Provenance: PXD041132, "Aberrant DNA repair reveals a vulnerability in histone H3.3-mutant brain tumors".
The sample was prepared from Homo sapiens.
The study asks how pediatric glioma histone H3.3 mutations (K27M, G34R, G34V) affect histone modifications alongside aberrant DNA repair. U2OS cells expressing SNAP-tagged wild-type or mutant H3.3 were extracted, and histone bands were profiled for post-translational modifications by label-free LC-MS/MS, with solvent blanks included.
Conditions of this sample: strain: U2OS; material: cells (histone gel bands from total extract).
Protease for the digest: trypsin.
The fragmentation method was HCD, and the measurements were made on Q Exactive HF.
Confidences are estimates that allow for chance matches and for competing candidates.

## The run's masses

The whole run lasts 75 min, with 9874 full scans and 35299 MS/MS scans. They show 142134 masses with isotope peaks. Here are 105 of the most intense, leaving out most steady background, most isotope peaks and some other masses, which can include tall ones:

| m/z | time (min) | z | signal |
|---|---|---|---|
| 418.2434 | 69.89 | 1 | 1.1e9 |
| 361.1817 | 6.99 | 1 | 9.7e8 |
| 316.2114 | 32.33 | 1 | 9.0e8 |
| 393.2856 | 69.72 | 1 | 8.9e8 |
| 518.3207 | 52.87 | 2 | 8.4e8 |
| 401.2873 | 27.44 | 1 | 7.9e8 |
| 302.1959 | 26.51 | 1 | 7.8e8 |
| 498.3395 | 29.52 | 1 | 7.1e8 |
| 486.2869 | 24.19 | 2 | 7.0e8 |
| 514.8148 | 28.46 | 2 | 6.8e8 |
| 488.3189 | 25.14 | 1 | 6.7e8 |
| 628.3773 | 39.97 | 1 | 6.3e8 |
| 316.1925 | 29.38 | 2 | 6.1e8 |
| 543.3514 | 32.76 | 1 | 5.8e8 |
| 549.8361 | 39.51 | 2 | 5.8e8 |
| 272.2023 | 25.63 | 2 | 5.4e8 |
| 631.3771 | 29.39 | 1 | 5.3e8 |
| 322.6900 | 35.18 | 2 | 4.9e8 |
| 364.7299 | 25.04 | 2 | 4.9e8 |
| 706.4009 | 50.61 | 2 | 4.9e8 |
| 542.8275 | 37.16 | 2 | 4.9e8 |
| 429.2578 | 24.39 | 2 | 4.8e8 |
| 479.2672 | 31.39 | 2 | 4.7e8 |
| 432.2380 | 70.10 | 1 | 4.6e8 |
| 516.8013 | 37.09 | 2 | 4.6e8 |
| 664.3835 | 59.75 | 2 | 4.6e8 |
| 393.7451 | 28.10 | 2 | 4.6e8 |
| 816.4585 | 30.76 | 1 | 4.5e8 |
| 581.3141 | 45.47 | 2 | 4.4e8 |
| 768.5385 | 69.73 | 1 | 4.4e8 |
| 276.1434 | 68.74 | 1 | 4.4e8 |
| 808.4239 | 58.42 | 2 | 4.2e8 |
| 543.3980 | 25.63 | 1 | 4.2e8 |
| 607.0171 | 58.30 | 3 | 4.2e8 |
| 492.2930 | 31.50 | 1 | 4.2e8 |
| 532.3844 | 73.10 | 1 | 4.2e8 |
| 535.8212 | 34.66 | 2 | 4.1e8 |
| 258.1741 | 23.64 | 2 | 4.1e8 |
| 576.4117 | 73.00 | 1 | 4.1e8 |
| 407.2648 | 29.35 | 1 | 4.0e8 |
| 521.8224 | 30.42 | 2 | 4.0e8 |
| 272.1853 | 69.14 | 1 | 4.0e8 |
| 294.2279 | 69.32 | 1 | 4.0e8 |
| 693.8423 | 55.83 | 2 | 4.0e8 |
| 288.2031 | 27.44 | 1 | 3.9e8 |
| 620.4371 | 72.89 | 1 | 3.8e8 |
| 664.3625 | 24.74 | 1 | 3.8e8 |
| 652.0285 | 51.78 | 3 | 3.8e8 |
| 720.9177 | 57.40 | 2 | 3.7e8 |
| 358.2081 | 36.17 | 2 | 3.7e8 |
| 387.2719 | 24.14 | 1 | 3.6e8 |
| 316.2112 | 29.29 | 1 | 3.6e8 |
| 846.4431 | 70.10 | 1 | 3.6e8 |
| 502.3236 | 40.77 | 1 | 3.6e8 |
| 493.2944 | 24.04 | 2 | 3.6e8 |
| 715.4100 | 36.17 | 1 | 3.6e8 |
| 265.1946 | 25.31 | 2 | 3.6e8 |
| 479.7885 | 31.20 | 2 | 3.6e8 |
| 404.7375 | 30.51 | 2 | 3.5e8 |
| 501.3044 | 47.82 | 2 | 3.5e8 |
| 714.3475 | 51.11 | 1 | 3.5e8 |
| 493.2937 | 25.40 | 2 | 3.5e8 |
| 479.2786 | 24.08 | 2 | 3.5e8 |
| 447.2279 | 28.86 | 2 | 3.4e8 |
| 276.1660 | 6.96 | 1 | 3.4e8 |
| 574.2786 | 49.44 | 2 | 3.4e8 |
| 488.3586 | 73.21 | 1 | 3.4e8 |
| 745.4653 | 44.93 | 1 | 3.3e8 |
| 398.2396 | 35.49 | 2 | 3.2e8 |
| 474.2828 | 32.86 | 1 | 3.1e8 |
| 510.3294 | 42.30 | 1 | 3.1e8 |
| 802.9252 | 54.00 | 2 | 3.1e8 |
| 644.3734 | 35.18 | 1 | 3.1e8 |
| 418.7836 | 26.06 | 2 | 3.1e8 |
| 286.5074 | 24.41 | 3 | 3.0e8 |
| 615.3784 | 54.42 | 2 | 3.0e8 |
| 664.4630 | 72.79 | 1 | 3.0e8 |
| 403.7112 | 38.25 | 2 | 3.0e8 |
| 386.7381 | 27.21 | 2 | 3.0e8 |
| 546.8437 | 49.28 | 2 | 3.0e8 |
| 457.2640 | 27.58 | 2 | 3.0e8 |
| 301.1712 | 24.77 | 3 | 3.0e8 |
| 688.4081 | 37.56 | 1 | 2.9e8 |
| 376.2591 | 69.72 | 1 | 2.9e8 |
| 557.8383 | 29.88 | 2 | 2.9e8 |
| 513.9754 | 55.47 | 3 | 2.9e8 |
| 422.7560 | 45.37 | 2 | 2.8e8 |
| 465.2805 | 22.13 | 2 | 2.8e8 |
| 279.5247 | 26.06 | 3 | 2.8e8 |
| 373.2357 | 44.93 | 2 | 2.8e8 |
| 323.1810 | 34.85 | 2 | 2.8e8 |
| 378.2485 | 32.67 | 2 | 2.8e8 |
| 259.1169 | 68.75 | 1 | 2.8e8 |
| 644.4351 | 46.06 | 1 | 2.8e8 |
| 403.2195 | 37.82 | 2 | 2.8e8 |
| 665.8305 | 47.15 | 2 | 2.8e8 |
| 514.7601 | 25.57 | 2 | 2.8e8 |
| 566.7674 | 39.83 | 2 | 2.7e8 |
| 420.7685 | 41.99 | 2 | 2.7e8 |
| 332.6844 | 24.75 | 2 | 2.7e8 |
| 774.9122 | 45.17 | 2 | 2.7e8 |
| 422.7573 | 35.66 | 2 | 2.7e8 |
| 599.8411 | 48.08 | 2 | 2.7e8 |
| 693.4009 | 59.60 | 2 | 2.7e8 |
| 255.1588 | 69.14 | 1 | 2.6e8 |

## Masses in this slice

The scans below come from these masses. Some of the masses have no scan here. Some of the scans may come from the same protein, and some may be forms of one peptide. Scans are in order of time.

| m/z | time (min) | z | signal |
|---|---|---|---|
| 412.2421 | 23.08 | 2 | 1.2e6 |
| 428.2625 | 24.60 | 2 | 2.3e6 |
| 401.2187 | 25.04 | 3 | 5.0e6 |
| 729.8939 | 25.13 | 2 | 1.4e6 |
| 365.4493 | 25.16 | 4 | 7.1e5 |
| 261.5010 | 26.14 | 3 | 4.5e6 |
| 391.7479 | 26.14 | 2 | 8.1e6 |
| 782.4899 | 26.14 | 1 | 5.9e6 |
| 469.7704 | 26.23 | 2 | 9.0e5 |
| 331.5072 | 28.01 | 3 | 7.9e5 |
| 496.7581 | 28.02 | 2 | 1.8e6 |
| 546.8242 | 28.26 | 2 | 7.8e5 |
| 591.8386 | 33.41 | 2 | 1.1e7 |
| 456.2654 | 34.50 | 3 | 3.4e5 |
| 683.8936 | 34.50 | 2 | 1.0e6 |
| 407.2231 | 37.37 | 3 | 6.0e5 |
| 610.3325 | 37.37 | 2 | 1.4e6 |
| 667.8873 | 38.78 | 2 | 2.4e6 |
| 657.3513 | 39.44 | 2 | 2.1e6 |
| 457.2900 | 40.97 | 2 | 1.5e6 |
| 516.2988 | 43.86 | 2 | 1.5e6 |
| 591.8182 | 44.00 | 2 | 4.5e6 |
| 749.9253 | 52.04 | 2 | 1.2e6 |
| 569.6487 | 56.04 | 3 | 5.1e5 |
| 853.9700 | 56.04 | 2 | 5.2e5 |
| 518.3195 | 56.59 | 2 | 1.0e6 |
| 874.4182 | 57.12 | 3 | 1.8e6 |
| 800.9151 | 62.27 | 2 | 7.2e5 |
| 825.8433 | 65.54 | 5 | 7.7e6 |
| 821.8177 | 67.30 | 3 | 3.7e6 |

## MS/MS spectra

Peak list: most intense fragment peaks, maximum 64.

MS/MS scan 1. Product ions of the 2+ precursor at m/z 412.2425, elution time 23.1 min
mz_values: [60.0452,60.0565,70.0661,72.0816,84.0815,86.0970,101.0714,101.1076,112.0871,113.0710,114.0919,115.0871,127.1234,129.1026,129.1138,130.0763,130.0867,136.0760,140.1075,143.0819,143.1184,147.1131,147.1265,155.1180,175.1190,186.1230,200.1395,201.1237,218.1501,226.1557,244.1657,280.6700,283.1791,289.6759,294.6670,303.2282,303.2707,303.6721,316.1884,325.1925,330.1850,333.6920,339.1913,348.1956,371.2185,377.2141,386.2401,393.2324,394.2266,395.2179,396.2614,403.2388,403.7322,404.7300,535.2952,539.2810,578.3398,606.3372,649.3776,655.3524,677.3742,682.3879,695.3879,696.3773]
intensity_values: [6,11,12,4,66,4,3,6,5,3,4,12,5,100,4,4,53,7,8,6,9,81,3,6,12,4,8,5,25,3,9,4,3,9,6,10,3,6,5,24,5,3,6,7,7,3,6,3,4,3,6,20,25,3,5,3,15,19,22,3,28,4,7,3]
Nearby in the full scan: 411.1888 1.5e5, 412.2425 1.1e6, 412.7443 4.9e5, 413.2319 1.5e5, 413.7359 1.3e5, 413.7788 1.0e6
Assigned peaks:
imm. S 60.0452
imm. K-NH3 84.0815
imm. K 101.1076
imm. R-NH3 112.0871
internal AA-CO 115.0871
y1-H2O 129.1026
a1 129.1138
y1-NH3 130.0867
imm. Y 136.0760
internal AA 143.0819
y1 147.1131
y2-H2O 200.1395
y2-NH3 201.1237
y2 218.1501
b5-H2O++ 294.6670
b5++ 303.6721
b6-H2O++ 330.1850
b6++ 339.1913
prec-H2O++ 403.2388
prec-NH3++ 403.7322
b4 535.2952
y5 539.2810
a5 578.3398
b5 606.3372
a6 649.3776
b6 677.3742
Call: RKYSAAK
Confidence: 0.80
Lower-ranked matches: anything else - 0.20
Protein: Large ribosomal subunit protein eL6 (RPL6, Q02878), if the peptide is right

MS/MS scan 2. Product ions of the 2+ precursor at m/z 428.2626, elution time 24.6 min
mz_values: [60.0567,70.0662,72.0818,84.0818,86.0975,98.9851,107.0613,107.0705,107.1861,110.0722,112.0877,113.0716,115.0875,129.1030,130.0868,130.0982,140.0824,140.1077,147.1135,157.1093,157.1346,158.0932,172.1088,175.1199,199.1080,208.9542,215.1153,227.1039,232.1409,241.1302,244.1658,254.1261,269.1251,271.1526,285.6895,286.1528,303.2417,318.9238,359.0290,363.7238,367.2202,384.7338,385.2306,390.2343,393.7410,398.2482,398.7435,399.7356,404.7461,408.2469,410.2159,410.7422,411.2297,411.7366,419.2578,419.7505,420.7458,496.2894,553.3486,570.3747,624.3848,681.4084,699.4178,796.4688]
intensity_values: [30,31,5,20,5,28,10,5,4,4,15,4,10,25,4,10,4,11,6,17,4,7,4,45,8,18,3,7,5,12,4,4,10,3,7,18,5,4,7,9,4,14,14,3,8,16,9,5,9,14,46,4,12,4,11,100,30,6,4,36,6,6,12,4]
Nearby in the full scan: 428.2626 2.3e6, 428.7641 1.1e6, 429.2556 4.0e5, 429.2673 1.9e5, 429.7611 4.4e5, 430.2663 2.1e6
Assigned peaks:
imm. P 70.0662
imm. K-NH3 84.0818
imm. L/I 86.0975
imm. R-NH3 112.0877
y1-H2O 157.1093
y1-NH3 158.0932
y1 175.1199
y2-NH3 215.1153
y2 232.1409
b2-NH3 269.1251
y5++ 285.6895
b2 286.1528
prec-H2O++ 419.2578
prec-NH3++ 419.7505
b4 496.2894
y5-NH3 553.3486
y5 570.3747
b5 624.3848
b6 681.4084
y6 699.4178
Call: REPLKGR
Confidence: 0.98
Lower-ranked matches: n/a
Protein: Lamina-associated polypeptide 2, isoforms beta/gamma (TMPO, P42167)

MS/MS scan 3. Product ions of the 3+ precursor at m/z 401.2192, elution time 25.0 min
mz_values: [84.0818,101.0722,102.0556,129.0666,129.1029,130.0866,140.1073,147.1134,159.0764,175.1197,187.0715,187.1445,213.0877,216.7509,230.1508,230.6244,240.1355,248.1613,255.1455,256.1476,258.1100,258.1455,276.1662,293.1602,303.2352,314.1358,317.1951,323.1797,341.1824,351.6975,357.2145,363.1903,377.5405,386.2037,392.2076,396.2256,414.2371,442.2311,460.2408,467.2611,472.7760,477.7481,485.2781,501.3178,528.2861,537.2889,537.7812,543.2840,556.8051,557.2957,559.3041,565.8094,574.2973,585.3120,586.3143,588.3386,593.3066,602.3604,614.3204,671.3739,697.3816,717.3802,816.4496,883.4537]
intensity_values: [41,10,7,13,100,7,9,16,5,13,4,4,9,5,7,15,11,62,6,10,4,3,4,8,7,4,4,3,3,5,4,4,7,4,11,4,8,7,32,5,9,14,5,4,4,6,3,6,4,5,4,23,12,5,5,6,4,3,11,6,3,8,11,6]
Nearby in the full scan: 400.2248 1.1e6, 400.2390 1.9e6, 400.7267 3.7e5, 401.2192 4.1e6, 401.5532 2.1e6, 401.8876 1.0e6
Assigned peaks:
imm. K-NH3 84.0818
a2 101.0722
imm. E 102.0556
b2 129.0666
y1-H2O 129.1029
y1-NH3 130.0866
y1 147.1134
internal GE-CO 159.0764
internal GE 187.0715
internal PD 213.0877
y2-H2O 230.1508
y4++ 230.6244
internal EK-H2O 240.1355
y2 248.1613
b3 258.1100
internal EK 258.1455
internal PDT 314.1358
internal KPD 341.1824
internal EKV 357.2145
y3 363.1903
y10+++ 377.5405
b4 386.2037
internal GEKV 414.2371
y4-H2O 442.2311
y4 460.2408
b5-H2O 467.2611
y8++ 472.7760
b9++ 477.7481
b5 485.2781
y9-H2O++ 528.2861
y10-H2O++ 556.8051
y10-NH3++ 557.2957
y10++ 565.8094
y5 588.3386
b6 614.3204
y6 717.3802
y7 816.4496
Call: AGEKVEKPDTK
Confidence: 0.99
Lower-ranked matches: n/a
Protein: Large ribosomal subunit protein eL6 (RPL6, Q02878)

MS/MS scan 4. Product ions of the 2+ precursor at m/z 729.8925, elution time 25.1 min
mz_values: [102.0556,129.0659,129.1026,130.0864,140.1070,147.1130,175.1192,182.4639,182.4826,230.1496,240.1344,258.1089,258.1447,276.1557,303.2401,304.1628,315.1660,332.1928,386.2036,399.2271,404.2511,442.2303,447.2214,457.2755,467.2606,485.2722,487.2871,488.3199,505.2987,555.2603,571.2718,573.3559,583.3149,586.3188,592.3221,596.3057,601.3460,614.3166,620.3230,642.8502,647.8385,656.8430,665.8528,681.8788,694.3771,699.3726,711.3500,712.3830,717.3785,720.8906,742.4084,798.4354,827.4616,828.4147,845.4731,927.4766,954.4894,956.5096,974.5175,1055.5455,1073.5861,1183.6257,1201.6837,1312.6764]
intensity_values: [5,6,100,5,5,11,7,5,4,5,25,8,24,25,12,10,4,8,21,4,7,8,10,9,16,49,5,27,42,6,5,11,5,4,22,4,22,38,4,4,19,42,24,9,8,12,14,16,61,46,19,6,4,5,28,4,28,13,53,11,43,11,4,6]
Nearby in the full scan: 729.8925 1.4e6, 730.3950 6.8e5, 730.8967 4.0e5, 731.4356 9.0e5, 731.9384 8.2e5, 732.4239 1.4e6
Compared with scan 3, the neutral mass is about 257.13 Da heavier. Recurring here: scan 3's b2, b3, b4, b5, b6 and y1. Moved by the same mass: scan 3's y2 to 505.2987 (y4 here), y3 to 620.3230 (y5 here), y4 to 717.3785 (y6 here), y5 to 845.4731 (y7 here), y6 to 974.5175 (y8 here).
Assigned peaks:
imm. E 102.0556
b2 129.0659
y1-H2O 129.1026
y1-NH3 130.0864
y1 147.1130
internal TK 230.1496
b3 258.1089
y2-H2O 258.1447
y2 276.1557
internal GEK 315.1660
b4 386.2036
y3 404.2511
internal KPDT 442.2303
a5 457.2755
b5-H2O 467.2606
b5 485.2722
y4-H2O 487.2871
y4 505.2987
internal PDTKE 571.2718
b11-H2O++ 583.3149
a6 586.3188
b11++ 592.3221
b6-H2O 596.3057
y10++ 601.3460
b6 614.3166
y5 620.3230
b12-H2O++ 647.8385
b12++ 656.8430
y12++ 694.3771
y6-H2O 699.3726
y6 717.3785
prec-H2O++ 720.8906
b7 742.4084
y7-H2O 827.4616
y7 845.4731
b9 954.4894
y8-H2O 956.5096
y8 974.5175
b10 1055.5455
y9 1073.5861
b11 1183.6257
y10 1201.6837
b12 1312.6764
Call: AGEKVEKPDTKEK
Confidence: 0.99
Lower-ranked matches: n/a
Protein: Large ribosomal subunit protein eL6 (RPL6, Q02878)

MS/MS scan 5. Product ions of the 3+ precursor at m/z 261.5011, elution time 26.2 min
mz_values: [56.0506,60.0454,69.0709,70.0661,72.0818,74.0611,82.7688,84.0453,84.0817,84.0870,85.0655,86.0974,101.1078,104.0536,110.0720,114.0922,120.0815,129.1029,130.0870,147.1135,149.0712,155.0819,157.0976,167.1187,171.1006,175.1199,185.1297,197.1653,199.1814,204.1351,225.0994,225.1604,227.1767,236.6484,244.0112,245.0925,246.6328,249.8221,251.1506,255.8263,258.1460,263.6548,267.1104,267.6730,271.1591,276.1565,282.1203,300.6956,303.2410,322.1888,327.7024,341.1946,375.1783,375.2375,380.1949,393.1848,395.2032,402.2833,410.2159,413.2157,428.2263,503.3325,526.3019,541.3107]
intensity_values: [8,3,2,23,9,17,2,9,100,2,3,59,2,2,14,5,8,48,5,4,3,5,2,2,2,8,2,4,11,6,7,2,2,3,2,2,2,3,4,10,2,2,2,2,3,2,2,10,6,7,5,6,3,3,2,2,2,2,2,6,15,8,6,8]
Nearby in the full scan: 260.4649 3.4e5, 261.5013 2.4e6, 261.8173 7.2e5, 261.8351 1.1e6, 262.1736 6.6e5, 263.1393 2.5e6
Assigned peaks:
imm. S 60.0454
y1++ 74.0611
imm. K-NH3 84.0817
imm. L/I 86.0974
a1 101.1078
imm. H 110.0720
y1-H2O 129.1029
y1-NH3 130.0870
y1 147.1135
y3++ 171.1006
y2 204.1351
b2-NH3 225.1604
prec-NH3+++ 255.8263
y5++ 271.1591
internal SHG 282.1203
y6++ 327.7024
y3 341.1946
internal LSHG 395.2032
y4-H2O 410.2159
y4 428.2263
y5 541.3107
Call: KLLSHGK
Confidence: 0.99
Lower-ranked matches: n/a
Protein: Large ribosomal subunit protein eL6 (RPL6, Q02878)

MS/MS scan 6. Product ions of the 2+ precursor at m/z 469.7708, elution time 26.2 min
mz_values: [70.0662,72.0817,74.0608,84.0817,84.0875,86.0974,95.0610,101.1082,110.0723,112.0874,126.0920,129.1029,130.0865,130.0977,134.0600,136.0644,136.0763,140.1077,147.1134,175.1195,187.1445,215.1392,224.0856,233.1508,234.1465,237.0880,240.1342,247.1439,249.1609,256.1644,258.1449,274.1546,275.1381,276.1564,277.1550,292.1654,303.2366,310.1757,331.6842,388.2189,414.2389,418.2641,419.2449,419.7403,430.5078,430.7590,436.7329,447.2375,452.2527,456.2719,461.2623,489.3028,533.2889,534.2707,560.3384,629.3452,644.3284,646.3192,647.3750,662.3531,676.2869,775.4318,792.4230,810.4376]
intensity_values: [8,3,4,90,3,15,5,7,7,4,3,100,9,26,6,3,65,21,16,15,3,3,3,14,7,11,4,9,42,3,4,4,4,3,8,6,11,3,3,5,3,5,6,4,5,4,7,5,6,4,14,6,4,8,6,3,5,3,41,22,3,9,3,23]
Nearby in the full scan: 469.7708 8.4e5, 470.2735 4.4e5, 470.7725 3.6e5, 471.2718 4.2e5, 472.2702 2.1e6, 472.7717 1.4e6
Assigned peaks:
imm. K-NH3 84.0817
a1 101.1082
y1-H2O 129.1029
y1-NH3 130.0865
imm. Y 136.0763
y1 147.1134
y2 234.1465
b2-H2O 274.1546
b2-NH3 275.1381
b2 292.1654
y3 418.2641
prec-NH3++ 461.2623
y4 489.3028
y5 560.3384
y6 647.3750
b7 792.4230
y7 810.4376
Call: KYSAAK[Propionyl]SK
Confidence: 0.90
Lower-ranked matches: n/a
Protein: Large ribosomal subunit protein eL6 (RPL6, Q02878)

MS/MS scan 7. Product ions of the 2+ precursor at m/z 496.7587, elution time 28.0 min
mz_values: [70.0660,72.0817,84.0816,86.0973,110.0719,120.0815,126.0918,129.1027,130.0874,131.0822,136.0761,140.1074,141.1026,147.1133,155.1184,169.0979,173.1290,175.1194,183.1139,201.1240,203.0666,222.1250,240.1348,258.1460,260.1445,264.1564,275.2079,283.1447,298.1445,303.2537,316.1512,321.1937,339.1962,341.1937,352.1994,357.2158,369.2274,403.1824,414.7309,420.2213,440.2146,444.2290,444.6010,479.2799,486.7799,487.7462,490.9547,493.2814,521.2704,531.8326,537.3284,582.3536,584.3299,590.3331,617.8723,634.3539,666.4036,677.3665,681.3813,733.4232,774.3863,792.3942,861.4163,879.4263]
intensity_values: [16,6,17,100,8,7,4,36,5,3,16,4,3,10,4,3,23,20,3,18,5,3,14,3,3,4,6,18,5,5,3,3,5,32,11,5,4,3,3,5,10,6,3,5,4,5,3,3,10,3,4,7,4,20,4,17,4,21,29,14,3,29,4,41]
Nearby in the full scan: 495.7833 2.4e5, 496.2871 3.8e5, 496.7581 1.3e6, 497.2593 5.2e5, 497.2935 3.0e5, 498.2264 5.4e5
Assigned peaks:
imm. P 70.0660
imm. K-NH3 84.0816
imm. L/I 86.0973
y1-H2O 129.1027
y1-NH3 130.0874
y1 147.1133
a2 173.1290
b2-H2O 183.1139
b2 201.1240
internal SD 203.0666
internal MK 260.1445
y2 275.2079
b3 316.1512
b4 403.1824
y8++ 440.2146
internal PSMK 444.2290
y4 493.2814
y5 590.3331
y6 677.3665
y7-H2O 774.3863
y7 792.3942
y8-H2O 861.4163
y8 879.4263
Call: LSDSPSMKK
Confidence: 0.99
Lower-ranked matches: n/a
Protein: Polymerase delta-interacting protein 3 (POLDIP3, Q9BY77)

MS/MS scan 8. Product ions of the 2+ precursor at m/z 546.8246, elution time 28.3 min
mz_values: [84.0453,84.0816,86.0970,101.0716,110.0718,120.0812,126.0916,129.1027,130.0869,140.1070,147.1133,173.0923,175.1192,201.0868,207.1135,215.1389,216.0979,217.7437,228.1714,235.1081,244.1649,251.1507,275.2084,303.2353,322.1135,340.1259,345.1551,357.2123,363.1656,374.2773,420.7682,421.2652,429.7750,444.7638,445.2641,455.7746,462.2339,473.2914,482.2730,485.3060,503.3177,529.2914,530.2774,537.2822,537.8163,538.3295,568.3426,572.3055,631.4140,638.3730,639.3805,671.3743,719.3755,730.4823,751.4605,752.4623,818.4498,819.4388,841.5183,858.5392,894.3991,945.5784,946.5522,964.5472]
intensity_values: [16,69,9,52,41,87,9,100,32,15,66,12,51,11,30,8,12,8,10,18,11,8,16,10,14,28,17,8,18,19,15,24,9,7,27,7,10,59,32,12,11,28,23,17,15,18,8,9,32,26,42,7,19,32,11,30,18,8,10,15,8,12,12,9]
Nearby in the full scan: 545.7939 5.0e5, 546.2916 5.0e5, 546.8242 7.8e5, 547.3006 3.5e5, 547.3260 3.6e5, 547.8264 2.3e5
Assigned peaks:
imm. E-H2O 84.0453
imm. K-NH3 84.0816
imm. Q 101.0716
imm. F 120.0812
y1-H2O 129.1027
y1-NH3 130.0869
y1 147.1133
a2 207.1135
internal SQ 216.0979
internal VK 228.1714
b2 235.1081
y2 275.2084
b3-H2O 345.1551
internal VKE 357.2123
b3 363.1656
y3 374.2773
y7-H2O++ 420.7682
y7-NH3++ 421.2652
y7++ 429.7750
b4 462.2339
y8++ 473.2914
y4-H2O 485.3060
y4 503.3177
prec-H2O++ 537.8163
y5 631.4140
b6 719.3755
y6 730.4823
b7 818.4498
y7-NH3 841.5183
y7 858.5392
y8 945.5784
Call: FSQVKEVKK
Confidence: 0.99
Lower-ranked matches: n/a
Protein: Glutathione reductase, mitochondrial (GSR, P00390)

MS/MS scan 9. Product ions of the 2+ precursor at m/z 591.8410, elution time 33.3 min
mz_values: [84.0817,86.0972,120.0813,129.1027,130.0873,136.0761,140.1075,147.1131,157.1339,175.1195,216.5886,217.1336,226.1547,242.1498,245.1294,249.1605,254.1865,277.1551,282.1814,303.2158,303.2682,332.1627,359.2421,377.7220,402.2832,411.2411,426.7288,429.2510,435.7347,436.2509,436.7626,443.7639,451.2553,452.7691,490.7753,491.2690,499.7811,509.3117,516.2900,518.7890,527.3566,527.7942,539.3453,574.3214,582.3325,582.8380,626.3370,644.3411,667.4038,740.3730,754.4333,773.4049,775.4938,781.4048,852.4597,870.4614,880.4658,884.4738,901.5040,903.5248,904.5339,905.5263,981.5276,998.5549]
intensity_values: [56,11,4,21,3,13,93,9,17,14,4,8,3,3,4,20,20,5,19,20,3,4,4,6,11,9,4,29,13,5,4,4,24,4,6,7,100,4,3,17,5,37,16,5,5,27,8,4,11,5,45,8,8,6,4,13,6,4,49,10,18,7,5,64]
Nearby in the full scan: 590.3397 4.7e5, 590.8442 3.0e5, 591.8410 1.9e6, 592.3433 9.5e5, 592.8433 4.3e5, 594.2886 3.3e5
Assigned peaks:
imm. K-NH3 84.0817
imm. F 120.0813
y1-H2O 129.1027
y1-NH3 130.0873
y1 147.1131
a1 157.1339
internal PF-CO 217.1336
internal PF 245.1294
a2 254.1865
b2 282.1814
y2 303.2158
internal PFS 332.1627
y6++ 377.7220
y3 402.2832
b3-H2O 411.2411
b3 429.2510
y7++ 451.2553
y8-H2O++ 490.7753
y8-NH3++ 491.2690
y8++ 499.7811
b8++ 518.7890
y4 539.3453
prec-H2O++ 582.8380
b5-H2O 626.3370
b5 644.3411
y5 667.4038
y6 754.4333
b6 781.4048
b7 880.4658
y7-NH3 884.4738
y7 901.5040
y8-NH3 981.5276
y8 998.5549
Call: [Propionyl]-KPFSQHVRK
Confidence: 0.55
Lower-ranked matches: K[Propionyl]PFSQHVRK - 0.35
The fragments leave the site open.
Protein: Large ribosomal subunit protein eL6 (RPL6, Q02878)

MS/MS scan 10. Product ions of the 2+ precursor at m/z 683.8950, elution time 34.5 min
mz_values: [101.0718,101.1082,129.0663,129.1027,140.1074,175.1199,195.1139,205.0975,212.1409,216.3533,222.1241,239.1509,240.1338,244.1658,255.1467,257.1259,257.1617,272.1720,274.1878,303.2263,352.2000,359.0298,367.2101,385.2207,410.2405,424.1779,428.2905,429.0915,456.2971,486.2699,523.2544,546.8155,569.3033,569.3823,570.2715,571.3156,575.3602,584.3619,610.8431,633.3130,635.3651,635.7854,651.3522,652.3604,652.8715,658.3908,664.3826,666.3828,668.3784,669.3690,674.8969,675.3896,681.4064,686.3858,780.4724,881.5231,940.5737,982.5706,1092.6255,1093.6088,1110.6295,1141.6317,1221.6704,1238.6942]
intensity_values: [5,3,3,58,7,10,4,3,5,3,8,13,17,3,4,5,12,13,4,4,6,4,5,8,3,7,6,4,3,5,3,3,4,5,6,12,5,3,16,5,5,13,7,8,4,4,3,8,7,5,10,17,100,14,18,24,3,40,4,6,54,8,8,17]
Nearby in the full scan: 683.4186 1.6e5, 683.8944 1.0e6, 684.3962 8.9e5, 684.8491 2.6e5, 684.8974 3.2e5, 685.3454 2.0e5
Assigned peaks:
imm. Q 101.0718
a1 101.1082
y1 175.1199
b2-H2O 239.1509
b2-NH3 240.1338
y2-NH3 255.1467
internal QQ 257.1259
b2 257.1617
y2 272.1720
b3-H2O 367.2101
b3 385.2207
internal PQK[Propionyl] 410.2405
y3 456.2971
b4 486.2699
y9-H2O++ 546.8155
b5-H2O 569.3033
y10-H2O++ 610.8431
a6 658.3908
y5-NH3 664.3826
b6-H2O 668.3784
prec-H2O++ 674.8969
prec-NH3++ 675.3896
y5 681.4064
b6 686.3858
y6 780.4724
y7 881.5231
y8 982.5706
y9-H2O 1092.6255
y9-NH3 1093.6088
y9 1110.6295
y10-NH3 1221.6704
y10 1238.6942
Call: KQQTTVPQK[Propionyl]PR
Confidence: 0.90
Lower-ranked matches: n/a
Protein: Polymerase delta-interacting protein 3 (POLDIP3, Q9BY77)

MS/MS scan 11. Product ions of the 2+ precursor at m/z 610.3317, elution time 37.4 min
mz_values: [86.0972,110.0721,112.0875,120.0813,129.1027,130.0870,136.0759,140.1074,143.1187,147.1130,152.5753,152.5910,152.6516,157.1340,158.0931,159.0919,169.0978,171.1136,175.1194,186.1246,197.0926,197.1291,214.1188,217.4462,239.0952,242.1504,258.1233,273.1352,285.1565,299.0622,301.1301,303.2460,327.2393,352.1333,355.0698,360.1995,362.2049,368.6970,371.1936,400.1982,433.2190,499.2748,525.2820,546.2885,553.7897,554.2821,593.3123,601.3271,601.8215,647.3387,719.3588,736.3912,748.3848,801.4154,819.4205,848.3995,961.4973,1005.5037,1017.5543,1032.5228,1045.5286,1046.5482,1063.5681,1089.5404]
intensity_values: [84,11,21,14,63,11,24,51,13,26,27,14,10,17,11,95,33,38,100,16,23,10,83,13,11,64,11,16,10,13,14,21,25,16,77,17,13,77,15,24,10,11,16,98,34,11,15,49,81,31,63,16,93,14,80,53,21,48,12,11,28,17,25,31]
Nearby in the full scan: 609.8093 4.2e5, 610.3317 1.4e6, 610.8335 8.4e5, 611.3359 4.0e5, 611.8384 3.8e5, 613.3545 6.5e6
Assigned peaks:
imm. L/I 86.0972
imm. R-NH3 112.0875
imm. Y 136.0759
a2 143.1187
y1-NH3 158.0931
b2 171.1136
y1 175.1194
b3 242.1504
y3 360.1995
y6++ 368.6970
internal GALE 371.1936
y7++ 433.2190
y4-NH3 499.2748
y9++ 525.2820
y10++ 553.7897
prec-H2O++ 601.3271
prec-NH3++ 601.8215
y6-NH3 719.3588
y6 736.3912
y7-NH3 848.3995
y9-NH3 1032.5228
y10-NH3 1089.5404
Call: IGALEGYRGQR
Confidence: 0.99
Lower-ranked matches: n/a
Protein: Asparagine--tRNA ligase, cytoplasmic (NARS1, O43776)

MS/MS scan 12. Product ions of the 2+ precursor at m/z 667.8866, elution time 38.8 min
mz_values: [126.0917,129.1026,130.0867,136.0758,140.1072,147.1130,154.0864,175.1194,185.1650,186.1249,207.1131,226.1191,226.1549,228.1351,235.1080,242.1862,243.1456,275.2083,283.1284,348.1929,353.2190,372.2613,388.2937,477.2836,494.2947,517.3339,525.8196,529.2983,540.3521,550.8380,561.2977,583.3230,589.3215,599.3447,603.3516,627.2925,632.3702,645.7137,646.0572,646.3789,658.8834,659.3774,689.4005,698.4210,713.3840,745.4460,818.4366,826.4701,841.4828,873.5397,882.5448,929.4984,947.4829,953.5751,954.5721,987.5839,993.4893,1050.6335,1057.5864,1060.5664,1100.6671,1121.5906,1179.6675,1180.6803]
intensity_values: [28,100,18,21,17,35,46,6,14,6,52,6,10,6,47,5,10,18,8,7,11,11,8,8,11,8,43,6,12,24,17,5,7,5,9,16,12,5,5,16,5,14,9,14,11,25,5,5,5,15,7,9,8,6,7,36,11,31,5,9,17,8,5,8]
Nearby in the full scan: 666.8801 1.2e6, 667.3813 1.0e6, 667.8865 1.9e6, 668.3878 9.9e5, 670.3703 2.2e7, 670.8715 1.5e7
Assigned peaks:
y1-H2O 129.1026
y1-NH3 130.0867
imm. Y 136.0758
y1 147.1130
a2 207.1131
internal IN 228.1351
b2 235.1080
internal LK 242.1862
internal NK 243.1456
y2 275.2083
b3 348.1929
y3 388.2937
y8++ 494.2947
y4 517.3339
y9++ 550.8380
y10++ 632.3702
y5 646.3789
prec-H2O++ 658.8834
prec-NH3++ 659.3774
b6 689.4005
y6 745.4460
b7 818.4366
y7 873.5397
b8 947.4829
y8 987.5839
b9 1060.5664
y9 1100.6671
Call: AYINKVEELKK
Confidence: 0.99
Lower-ranked matches: n/a
Protein: Acyl-CoA-binding protein (DBI, P07108)

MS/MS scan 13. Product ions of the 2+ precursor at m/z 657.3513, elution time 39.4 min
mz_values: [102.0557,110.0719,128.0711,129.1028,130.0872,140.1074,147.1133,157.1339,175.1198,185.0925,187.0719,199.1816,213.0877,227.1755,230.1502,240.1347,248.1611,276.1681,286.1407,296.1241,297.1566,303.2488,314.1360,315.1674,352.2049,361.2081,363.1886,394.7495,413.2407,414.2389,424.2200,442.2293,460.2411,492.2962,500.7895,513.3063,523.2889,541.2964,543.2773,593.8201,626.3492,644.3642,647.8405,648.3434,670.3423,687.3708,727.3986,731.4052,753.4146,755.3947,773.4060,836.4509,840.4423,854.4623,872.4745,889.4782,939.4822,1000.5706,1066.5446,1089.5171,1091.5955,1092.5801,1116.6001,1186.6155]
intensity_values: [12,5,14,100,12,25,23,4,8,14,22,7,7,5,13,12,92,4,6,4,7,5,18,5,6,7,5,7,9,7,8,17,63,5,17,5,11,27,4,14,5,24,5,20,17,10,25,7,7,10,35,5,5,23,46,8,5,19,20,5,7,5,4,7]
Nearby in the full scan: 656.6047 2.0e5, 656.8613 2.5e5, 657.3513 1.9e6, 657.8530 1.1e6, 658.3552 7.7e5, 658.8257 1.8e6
Assigned peaks: no assignments
Call: not identified

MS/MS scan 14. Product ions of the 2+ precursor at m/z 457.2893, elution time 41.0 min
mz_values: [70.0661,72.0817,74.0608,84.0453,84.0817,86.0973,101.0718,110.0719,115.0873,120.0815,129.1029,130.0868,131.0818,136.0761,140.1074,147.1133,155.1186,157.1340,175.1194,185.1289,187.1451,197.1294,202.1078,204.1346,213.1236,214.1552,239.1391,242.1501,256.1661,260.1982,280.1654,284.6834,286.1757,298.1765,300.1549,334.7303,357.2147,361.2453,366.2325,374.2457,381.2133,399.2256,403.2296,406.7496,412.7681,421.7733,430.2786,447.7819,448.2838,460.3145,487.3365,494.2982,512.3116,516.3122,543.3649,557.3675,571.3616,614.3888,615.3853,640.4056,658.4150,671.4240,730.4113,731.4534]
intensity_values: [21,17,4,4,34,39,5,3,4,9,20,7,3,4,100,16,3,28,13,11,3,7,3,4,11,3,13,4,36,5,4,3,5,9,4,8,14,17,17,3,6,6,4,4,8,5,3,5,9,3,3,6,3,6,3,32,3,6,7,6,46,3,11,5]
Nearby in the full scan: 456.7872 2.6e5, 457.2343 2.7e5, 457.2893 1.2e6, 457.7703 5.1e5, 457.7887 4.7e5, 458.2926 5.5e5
Assigned peaks:
imm. P 70.0661
imm. V 72.0817
imm. T 74.0608
imm. K-NH3 84.0817
imm. L/I 86.0973
y1-H2O 129.1029
y1-NH3 130.0868
y1 147.1133
internal PV 197.1294
b2-NH3 239.1391
b2 256.1661
y2 260.1982
internal TPV-H2O 280.1654
internal K[Propionyl]T 286.1757
internal TPV 298.1765
b3 357.2147
y3 361.2453
internal TPVT 399.2256
y7-H2O++ 412.7681
y7++ 421.7733
prec-H2O++ 448.2838
y4 460.3145
y5 557.3675
y6-H2O 640.4056
y6 658.4150
Call: AK[Propionyl]TPVTLK
Confidence: 0.90
Lower-ranked matches: n/a
Protein: Lamina-associated polypeptide 2, isoforms beta/gamma (TMPO, P42167)

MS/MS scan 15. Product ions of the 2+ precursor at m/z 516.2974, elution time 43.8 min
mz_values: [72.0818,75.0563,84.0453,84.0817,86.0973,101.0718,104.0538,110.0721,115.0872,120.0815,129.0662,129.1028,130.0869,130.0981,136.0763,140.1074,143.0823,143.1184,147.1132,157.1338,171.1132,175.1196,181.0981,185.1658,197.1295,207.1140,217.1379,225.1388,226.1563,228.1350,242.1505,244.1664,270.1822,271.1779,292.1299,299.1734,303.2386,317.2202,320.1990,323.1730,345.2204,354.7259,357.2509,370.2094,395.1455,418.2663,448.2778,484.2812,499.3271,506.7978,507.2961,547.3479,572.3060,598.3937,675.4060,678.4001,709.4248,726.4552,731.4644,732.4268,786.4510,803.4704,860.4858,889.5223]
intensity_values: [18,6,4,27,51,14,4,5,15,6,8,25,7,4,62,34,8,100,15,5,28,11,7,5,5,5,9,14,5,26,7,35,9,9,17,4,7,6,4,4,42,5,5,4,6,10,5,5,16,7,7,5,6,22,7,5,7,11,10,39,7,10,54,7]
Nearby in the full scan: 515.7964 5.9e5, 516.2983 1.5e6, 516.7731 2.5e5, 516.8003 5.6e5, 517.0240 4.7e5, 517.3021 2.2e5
Assigned peaks:
imm. V 72.0818
imm. Q-NH3 84.0453
imm. K-NH3 84.0817
imm. L/I 86.0973
imm. Q 101.0718
a2 115.0872
y1-H2O 129.1028
y1-NH3 130.0869
imm. Y 136.0763
b2 143.0823
y1 147.1132
y2-H2O 226.1563
internal VAA 242.1505
y2 244.1664
y3 357.2509
internal QVAA 370.2094
y5 499.3271
prec-H2O++ 507.2961
y6 598.3937
y7-NH3 709.4248
y7 726.4552
y8 889.5223
Call: AAYQVAALPK
Confidence: 0.99
Lower-ranked matches: n/a
Protein: 2-iminobutanoate/2-iminopropanoate deaminase (RIDA, P52758)
Likely also present: GIGAGGSITGLK/2 at m/z 515.80, with b2 171.1132, b3 228.1350, b4 299.1734, y3 317.2202, y4 418.2663, y7 675.4060, y8 732.4268, y9 803.4704, y10 860.4858

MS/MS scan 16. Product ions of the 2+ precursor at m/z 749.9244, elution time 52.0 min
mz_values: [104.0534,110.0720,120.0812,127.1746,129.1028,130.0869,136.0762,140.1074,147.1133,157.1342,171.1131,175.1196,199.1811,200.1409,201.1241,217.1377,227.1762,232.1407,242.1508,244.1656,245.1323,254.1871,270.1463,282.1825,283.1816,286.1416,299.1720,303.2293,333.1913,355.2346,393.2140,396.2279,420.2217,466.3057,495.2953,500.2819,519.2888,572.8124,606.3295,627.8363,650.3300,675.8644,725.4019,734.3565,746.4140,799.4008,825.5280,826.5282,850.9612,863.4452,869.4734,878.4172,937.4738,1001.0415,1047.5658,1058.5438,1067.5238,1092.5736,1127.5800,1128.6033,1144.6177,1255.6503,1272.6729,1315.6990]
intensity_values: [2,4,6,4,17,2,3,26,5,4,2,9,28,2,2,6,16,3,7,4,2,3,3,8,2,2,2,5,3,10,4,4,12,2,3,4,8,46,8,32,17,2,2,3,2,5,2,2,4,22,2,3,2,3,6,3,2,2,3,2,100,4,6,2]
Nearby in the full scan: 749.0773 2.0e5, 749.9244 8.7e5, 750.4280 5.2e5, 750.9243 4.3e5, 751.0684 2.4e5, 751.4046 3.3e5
Assigned peaks:
imm. M 104.0534
y1 175.1196
a2 199.1811
b2 227.1762
y2 232.1407
internal LQ 242.1508
internal PK[Propionyl]-CO 254.1871
internal PK[Propionyl] 282.1825
internal K[Propionyl]N 299.1720
y3 333.1913
b3 355.2346
internal PK[Propionyl]N 396.2279
y4 420.2217
internal PK[Propionyl]NV 495.2953
y5 519.2888
y10++ 572.8124
y11-H2O++ 627.8363
y6 650.3300
internal PK[Propionyl]NVMV 725.4019
y8 863.4452
y9 1047.5658
y10 1144.6177
y11-NH3 1255.6503
y11 1272.6729
Call: LLQPK[Propionyl]NVMVSTGR
Confidence: 0.90
Lower-ranked matches: n/a
Protein: Tubulin gamma-1 chain (TUBG1, P23258) (or a close relative)

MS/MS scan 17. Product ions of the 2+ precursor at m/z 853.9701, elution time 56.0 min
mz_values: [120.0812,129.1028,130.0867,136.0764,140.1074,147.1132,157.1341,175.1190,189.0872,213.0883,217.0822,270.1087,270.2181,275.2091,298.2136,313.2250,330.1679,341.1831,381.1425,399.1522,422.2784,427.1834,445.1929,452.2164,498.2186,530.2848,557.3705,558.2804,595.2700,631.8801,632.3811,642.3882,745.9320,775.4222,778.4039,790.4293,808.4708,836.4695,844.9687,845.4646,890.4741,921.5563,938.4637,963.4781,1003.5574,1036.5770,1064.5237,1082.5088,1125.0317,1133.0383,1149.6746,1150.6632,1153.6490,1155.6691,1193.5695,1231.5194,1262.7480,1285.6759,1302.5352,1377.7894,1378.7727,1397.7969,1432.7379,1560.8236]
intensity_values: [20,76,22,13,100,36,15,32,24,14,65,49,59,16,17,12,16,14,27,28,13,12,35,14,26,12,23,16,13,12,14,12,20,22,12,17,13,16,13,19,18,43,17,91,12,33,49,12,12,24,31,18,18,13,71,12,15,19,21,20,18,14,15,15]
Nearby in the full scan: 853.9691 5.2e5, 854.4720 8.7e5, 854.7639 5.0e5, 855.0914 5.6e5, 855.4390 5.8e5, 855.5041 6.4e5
Assigned peaks:
imm. F 120.0812
y1-H2O 129.1028
y1-NH3 130.0867
y1 147.1132
a2 189.0872
b2 217.0822
y2 275.2091
b3 330.1679
y3 422.2784
b4-H2O 427.1834
b4 445.1929
a5 530.2848
b5 558.2804
y10++ 631.8801
y10++ isotope 632.3811
y12++ 745.9320
y6 808.4708
prec-H2O++ 844.9687
prec-NH3++ 845.4646
y7 921.5563
y8 1036.5770
y9 1149.6746
y10 1262.7480
b11 1285.6759
y11 1377.7894
b12 1432.7379
b13 1560.8236
Call: SEIDLLDIRTEFKK
Confidence: 0.99
Lower-ranked matches: n/a
Protein: Annexin A3 (ANXA3, P12429)

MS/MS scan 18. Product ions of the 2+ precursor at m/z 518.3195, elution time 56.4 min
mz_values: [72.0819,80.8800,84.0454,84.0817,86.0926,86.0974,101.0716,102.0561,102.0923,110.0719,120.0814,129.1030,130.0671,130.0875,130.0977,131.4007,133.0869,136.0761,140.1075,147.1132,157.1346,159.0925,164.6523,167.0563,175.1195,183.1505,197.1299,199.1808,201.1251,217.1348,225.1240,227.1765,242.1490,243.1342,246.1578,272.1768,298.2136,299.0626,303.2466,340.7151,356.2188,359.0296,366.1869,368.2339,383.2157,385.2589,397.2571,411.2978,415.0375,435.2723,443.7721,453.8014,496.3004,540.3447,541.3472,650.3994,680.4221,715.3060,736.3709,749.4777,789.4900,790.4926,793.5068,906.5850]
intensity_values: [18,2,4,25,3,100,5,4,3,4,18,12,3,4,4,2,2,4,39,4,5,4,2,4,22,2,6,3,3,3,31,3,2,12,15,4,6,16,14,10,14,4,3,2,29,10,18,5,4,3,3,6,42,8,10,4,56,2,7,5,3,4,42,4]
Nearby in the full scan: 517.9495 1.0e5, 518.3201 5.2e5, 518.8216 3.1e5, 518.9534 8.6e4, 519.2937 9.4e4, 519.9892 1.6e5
Assigned peaks: no assignments
Call: not identified

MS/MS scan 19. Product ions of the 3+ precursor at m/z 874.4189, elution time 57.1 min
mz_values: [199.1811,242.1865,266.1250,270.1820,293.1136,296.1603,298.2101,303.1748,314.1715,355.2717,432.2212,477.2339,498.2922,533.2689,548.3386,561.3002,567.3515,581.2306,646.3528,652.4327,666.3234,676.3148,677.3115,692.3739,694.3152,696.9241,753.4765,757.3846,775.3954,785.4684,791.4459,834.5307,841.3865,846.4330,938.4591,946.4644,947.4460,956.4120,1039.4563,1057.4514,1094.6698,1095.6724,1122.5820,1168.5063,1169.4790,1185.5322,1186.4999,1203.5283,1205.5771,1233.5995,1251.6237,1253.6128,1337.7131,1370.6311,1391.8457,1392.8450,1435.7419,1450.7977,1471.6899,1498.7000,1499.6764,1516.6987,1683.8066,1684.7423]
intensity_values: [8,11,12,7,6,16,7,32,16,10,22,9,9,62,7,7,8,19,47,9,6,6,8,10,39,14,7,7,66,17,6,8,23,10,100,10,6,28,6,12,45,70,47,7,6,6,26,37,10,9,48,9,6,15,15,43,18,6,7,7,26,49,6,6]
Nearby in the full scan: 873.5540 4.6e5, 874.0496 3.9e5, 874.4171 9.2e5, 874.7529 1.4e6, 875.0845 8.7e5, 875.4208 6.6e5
Assigned peaks:
b2 266.1250
internal YE 293.1136
internal EK[Propionyl]-H2O 296.1603
y2 303.1748
internal EK[Propionyl] 314.1715
y3 432.2212
internal EK[Propionyl]Y 477.2339
internal K[Propionyl]EK[Propionyl] 498.2922
y4 533.2689
b5 581.2306
y5 646.3528
a6 666.3234
b6 694.3152
y6-H2O 757.3846
y6 775.3954
b7 841.3865
y7 938.4591
b8 956.4120
b9-H2O 1039.4563
b9 1057.4514
y8 1122.5820
b10-NH3 1169.4790
b10 1186.4999
y9-H2O 1233.5995
y9 1251.6237
b11 1370.6311
y10 1435.7419
b12 1499.6764
b13 1683.8066
Call: HQEGEIFDTEK[Propionyl]EK[Propionyl]YEITEQR
Confidence: 0.90
Lower-ranked matches: n/a
Protein: Large ribosomal subunit protein eL6 (RPL6, Q02878)

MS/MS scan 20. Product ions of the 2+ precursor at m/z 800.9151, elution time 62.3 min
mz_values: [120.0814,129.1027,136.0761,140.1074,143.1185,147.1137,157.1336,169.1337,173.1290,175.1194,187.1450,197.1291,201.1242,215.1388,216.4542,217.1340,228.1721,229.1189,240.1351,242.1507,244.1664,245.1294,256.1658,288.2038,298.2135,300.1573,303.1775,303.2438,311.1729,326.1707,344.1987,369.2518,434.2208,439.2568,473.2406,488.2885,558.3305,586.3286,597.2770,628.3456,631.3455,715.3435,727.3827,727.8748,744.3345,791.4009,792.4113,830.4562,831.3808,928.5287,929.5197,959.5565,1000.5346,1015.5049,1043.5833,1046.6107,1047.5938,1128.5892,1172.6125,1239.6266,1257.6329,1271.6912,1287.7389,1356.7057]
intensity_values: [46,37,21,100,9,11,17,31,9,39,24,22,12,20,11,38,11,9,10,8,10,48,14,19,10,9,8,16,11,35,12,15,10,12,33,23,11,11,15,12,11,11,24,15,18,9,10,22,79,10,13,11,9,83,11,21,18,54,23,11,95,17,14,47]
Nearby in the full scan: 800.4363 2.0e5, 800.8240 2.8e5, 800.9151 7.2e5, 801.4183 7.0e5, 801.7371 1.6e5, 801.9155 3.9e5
Assigned peaks:
imm. F 120.0814
imm. Y 136.0761
internal PV-CO 169.1337
y1 175.1194
internal PV 197.1291
internal VE-CO 201.1242
a2 217.1340
internal VE 229.1189
b2 245.1294
internal IK[Propionyl] 298.2135
y2 303.1775
internal PVE 326.1707
b3 344.1987
y3 434.2208
internal PVEI 439.2568
b4 473.2406
a5 558.3305
b5 586.3286
y4 597.2770
y11++ 727.3827
prec-NH3++ 792.4113
y6 831.3808
y7 1015.5049
y8 1128.5892
y9-H2O 1239.6266
y9 1257.6329
y10 1356.7057
Call: FPVEIK[Propionyl]SFYMQR
Confidence: 0.90
Lower-ranked matches: n/a
Protein: Asparagine--tRNA ligase, cytoplasmic (NARS1, O43776)

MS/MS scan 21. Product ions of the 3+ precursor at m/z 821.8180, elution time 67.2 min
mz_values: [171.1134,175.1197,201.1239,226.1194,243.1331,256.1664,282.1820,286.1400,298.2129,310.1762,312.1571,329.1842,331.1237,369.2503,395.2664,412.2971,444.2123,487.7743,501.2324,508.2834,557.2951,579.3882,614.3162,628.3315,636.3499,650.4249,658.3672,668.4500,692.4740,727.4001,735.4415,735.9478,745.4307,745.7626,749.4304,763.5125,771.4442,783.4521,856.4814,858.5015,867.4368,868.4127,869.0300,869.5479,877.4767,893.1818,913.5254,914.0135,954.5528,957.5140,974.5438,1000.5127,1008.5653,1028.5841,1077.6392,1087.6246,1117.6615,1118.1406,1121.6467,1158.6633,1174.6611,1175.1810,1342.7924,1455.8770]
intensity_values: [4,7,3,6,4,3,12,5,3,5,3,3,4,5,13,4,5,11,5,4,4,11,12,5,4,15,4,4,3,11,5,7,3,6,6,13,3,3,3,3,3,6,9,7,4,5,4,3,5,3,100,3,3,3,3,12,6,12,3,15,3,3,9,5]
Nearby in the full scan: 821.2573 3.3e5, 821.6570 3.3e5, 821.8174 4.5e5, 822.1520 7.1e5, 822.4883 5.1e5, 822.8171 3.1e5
Assigned peaks:
b2 171.1134
y1 175.1197
internal PQ 226.1194
internal K[Propionyl]A 256.1664
internal PK[Propionyl] 282.1820
b3 286.1400
internal K[Propionyl]I 298.2129
internal SQI 329.1842
internal DSQ 331.1237
internal IK[Propionyl]A 369.2503
internal LPK[Propionyl] 395.2664
internal DSQI 444.2123
y8++ 487.7743
b5 501.2324
y4 508.2834
internal PK[Propionyl]IK[Propionyl] 579.3882
b6 614.3162
y5 636.3499
internal PK[Propionyl]IK[Propionyl]A 650.4249
b7 727.4001
y6 749.4304
internal PK[Propionyl]IK[Propionyl]AI 763.5125
y14++ 869.0300
y7 877.4767
y8-NH3 957.5140
y8 974.5438
b9 1008.5653
y9 1087.6246
b10 1121.6467
y10 1158.6633
y11 1342.7924
y12 1455.8770
Call: AVDSQILPK[Propionyl]IK[Propionyl]AIPQLQGYLR
Confidence: 0.90
Lower-ranked matches: n/a
Protein: Large ribosomal subunit protein eL6 (RPL6, Q02878)

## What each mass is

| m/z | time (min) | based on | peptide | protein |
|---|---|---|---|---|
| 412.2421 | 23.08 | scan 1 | RKYSAAK (uncertain) | RPL6, if the peptide is right |
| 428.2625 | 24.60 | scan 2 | REPLKGR | TMPO |
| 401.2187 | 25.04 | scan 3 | AGEKVEKPDTK | RPL6 |
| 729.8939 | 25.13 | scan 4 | AGEKVEKPDTKEK | RPL6 |
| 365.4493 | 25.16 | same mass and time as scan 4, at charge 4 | AGEKVEKPDTKEK | RPL6 |
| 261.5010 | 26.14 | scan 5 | KLLSHGK | RPL6 |
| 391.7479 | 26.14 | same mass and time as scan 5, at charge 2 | KLLSHGK | RPL6 |
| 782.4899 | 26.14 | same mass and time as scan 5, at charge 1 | KLLSHGK | RPL6 |
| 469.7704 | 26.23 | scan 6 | KYSAAK[Propionyl]SK | RPL6 |
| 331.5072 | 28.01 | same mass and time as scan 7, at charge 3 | LSDSPSMKK | POLDIP3 |
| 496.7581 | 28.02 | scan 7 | LSDSPSMKK | POLDIP3 |
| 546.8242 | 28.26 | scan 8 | FSQVKEVKK | GSR |
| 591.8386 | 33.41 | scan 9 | [Propionyl]-KPFSQHVRK (site uncertain) | RPL6 |
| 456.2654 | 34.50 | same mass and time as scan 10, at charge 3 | KQQTTVPQK[Propionyl]PR | POLDIP3 |
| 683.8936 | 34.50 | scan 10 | KQQTTVPQK[Propionyl]PR | POLDIP3 |
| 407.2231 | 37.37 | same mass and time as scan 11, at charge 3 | IGALEGYRGQR | NARS1 |
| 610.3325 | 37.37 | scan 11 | IGALEGYRGQR | NARS1 |
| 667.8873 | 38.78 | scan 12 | AYINKVEELKK | DBI |
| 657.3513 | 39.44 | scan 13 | unknown | - |
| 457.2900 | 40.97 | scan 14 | AK[Propionyl]TPVTLK | TMPO |
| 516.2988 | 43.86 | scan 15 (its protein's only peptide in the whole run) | AAYQVAALPK | RIDA (rests on one peptide) |
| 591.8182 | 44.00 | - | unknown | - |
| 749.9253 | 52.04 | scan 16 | LLQPK[Propionyl]NVMVSTGR | TUBG1 (or a close relative) |
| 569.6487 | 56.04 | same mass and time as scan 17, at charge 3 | SEIDLLDIRTEFKK | ANXA3 |
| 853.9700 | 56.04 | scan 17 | SEIDLLDIRTEFKK | ANXA3 |
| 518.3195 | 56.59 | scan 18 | unknown | - |
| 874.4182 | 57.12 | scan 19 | HQEGEIFDTEK[Propionyl]EK[Propionyl]YEITEQR | RPL6 |
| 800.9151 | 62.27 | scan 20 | FPVEIK[Propionyl]SFYMQR | NARS1 |
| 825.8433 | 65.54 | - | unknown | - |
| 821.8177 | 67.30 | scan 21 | AVDSQILPK[Propionyl]IK[Propionyl]AIPQLQGYLR | RPL6 |

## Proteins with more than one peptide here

- Scans 2 and 14: 2 peptides of Lamina-associated polypeptide 2, isoforms beta/gamma (TMPO, P42167). These scans cover residues 199-213 of its 454 residues.
- Scans 3, 4, 5, 6, 9, 19 and 21: 7 peptides of Large ribosomal subunit protein eL6 (RPL6, Q02878). These scans cover residues 2-14, 72-79, 124-139, 227-246 and 252-272 of its 288 residues. Scan 1 may belong here too.
- Scans 7 and 10: 2 peptides of Polymerase delta-interacting protein 3 (POLDIP3, Q9BY77). These scans cover residues 102-112 and 365-373 of its 421 residues.
- Scans 11 and 20: 2 peptides of Asparagine--tRNA ligase, cytoplasmic (NARS1, O43776). These scans cover residues 117-127 and 440-451 of its 548 residues.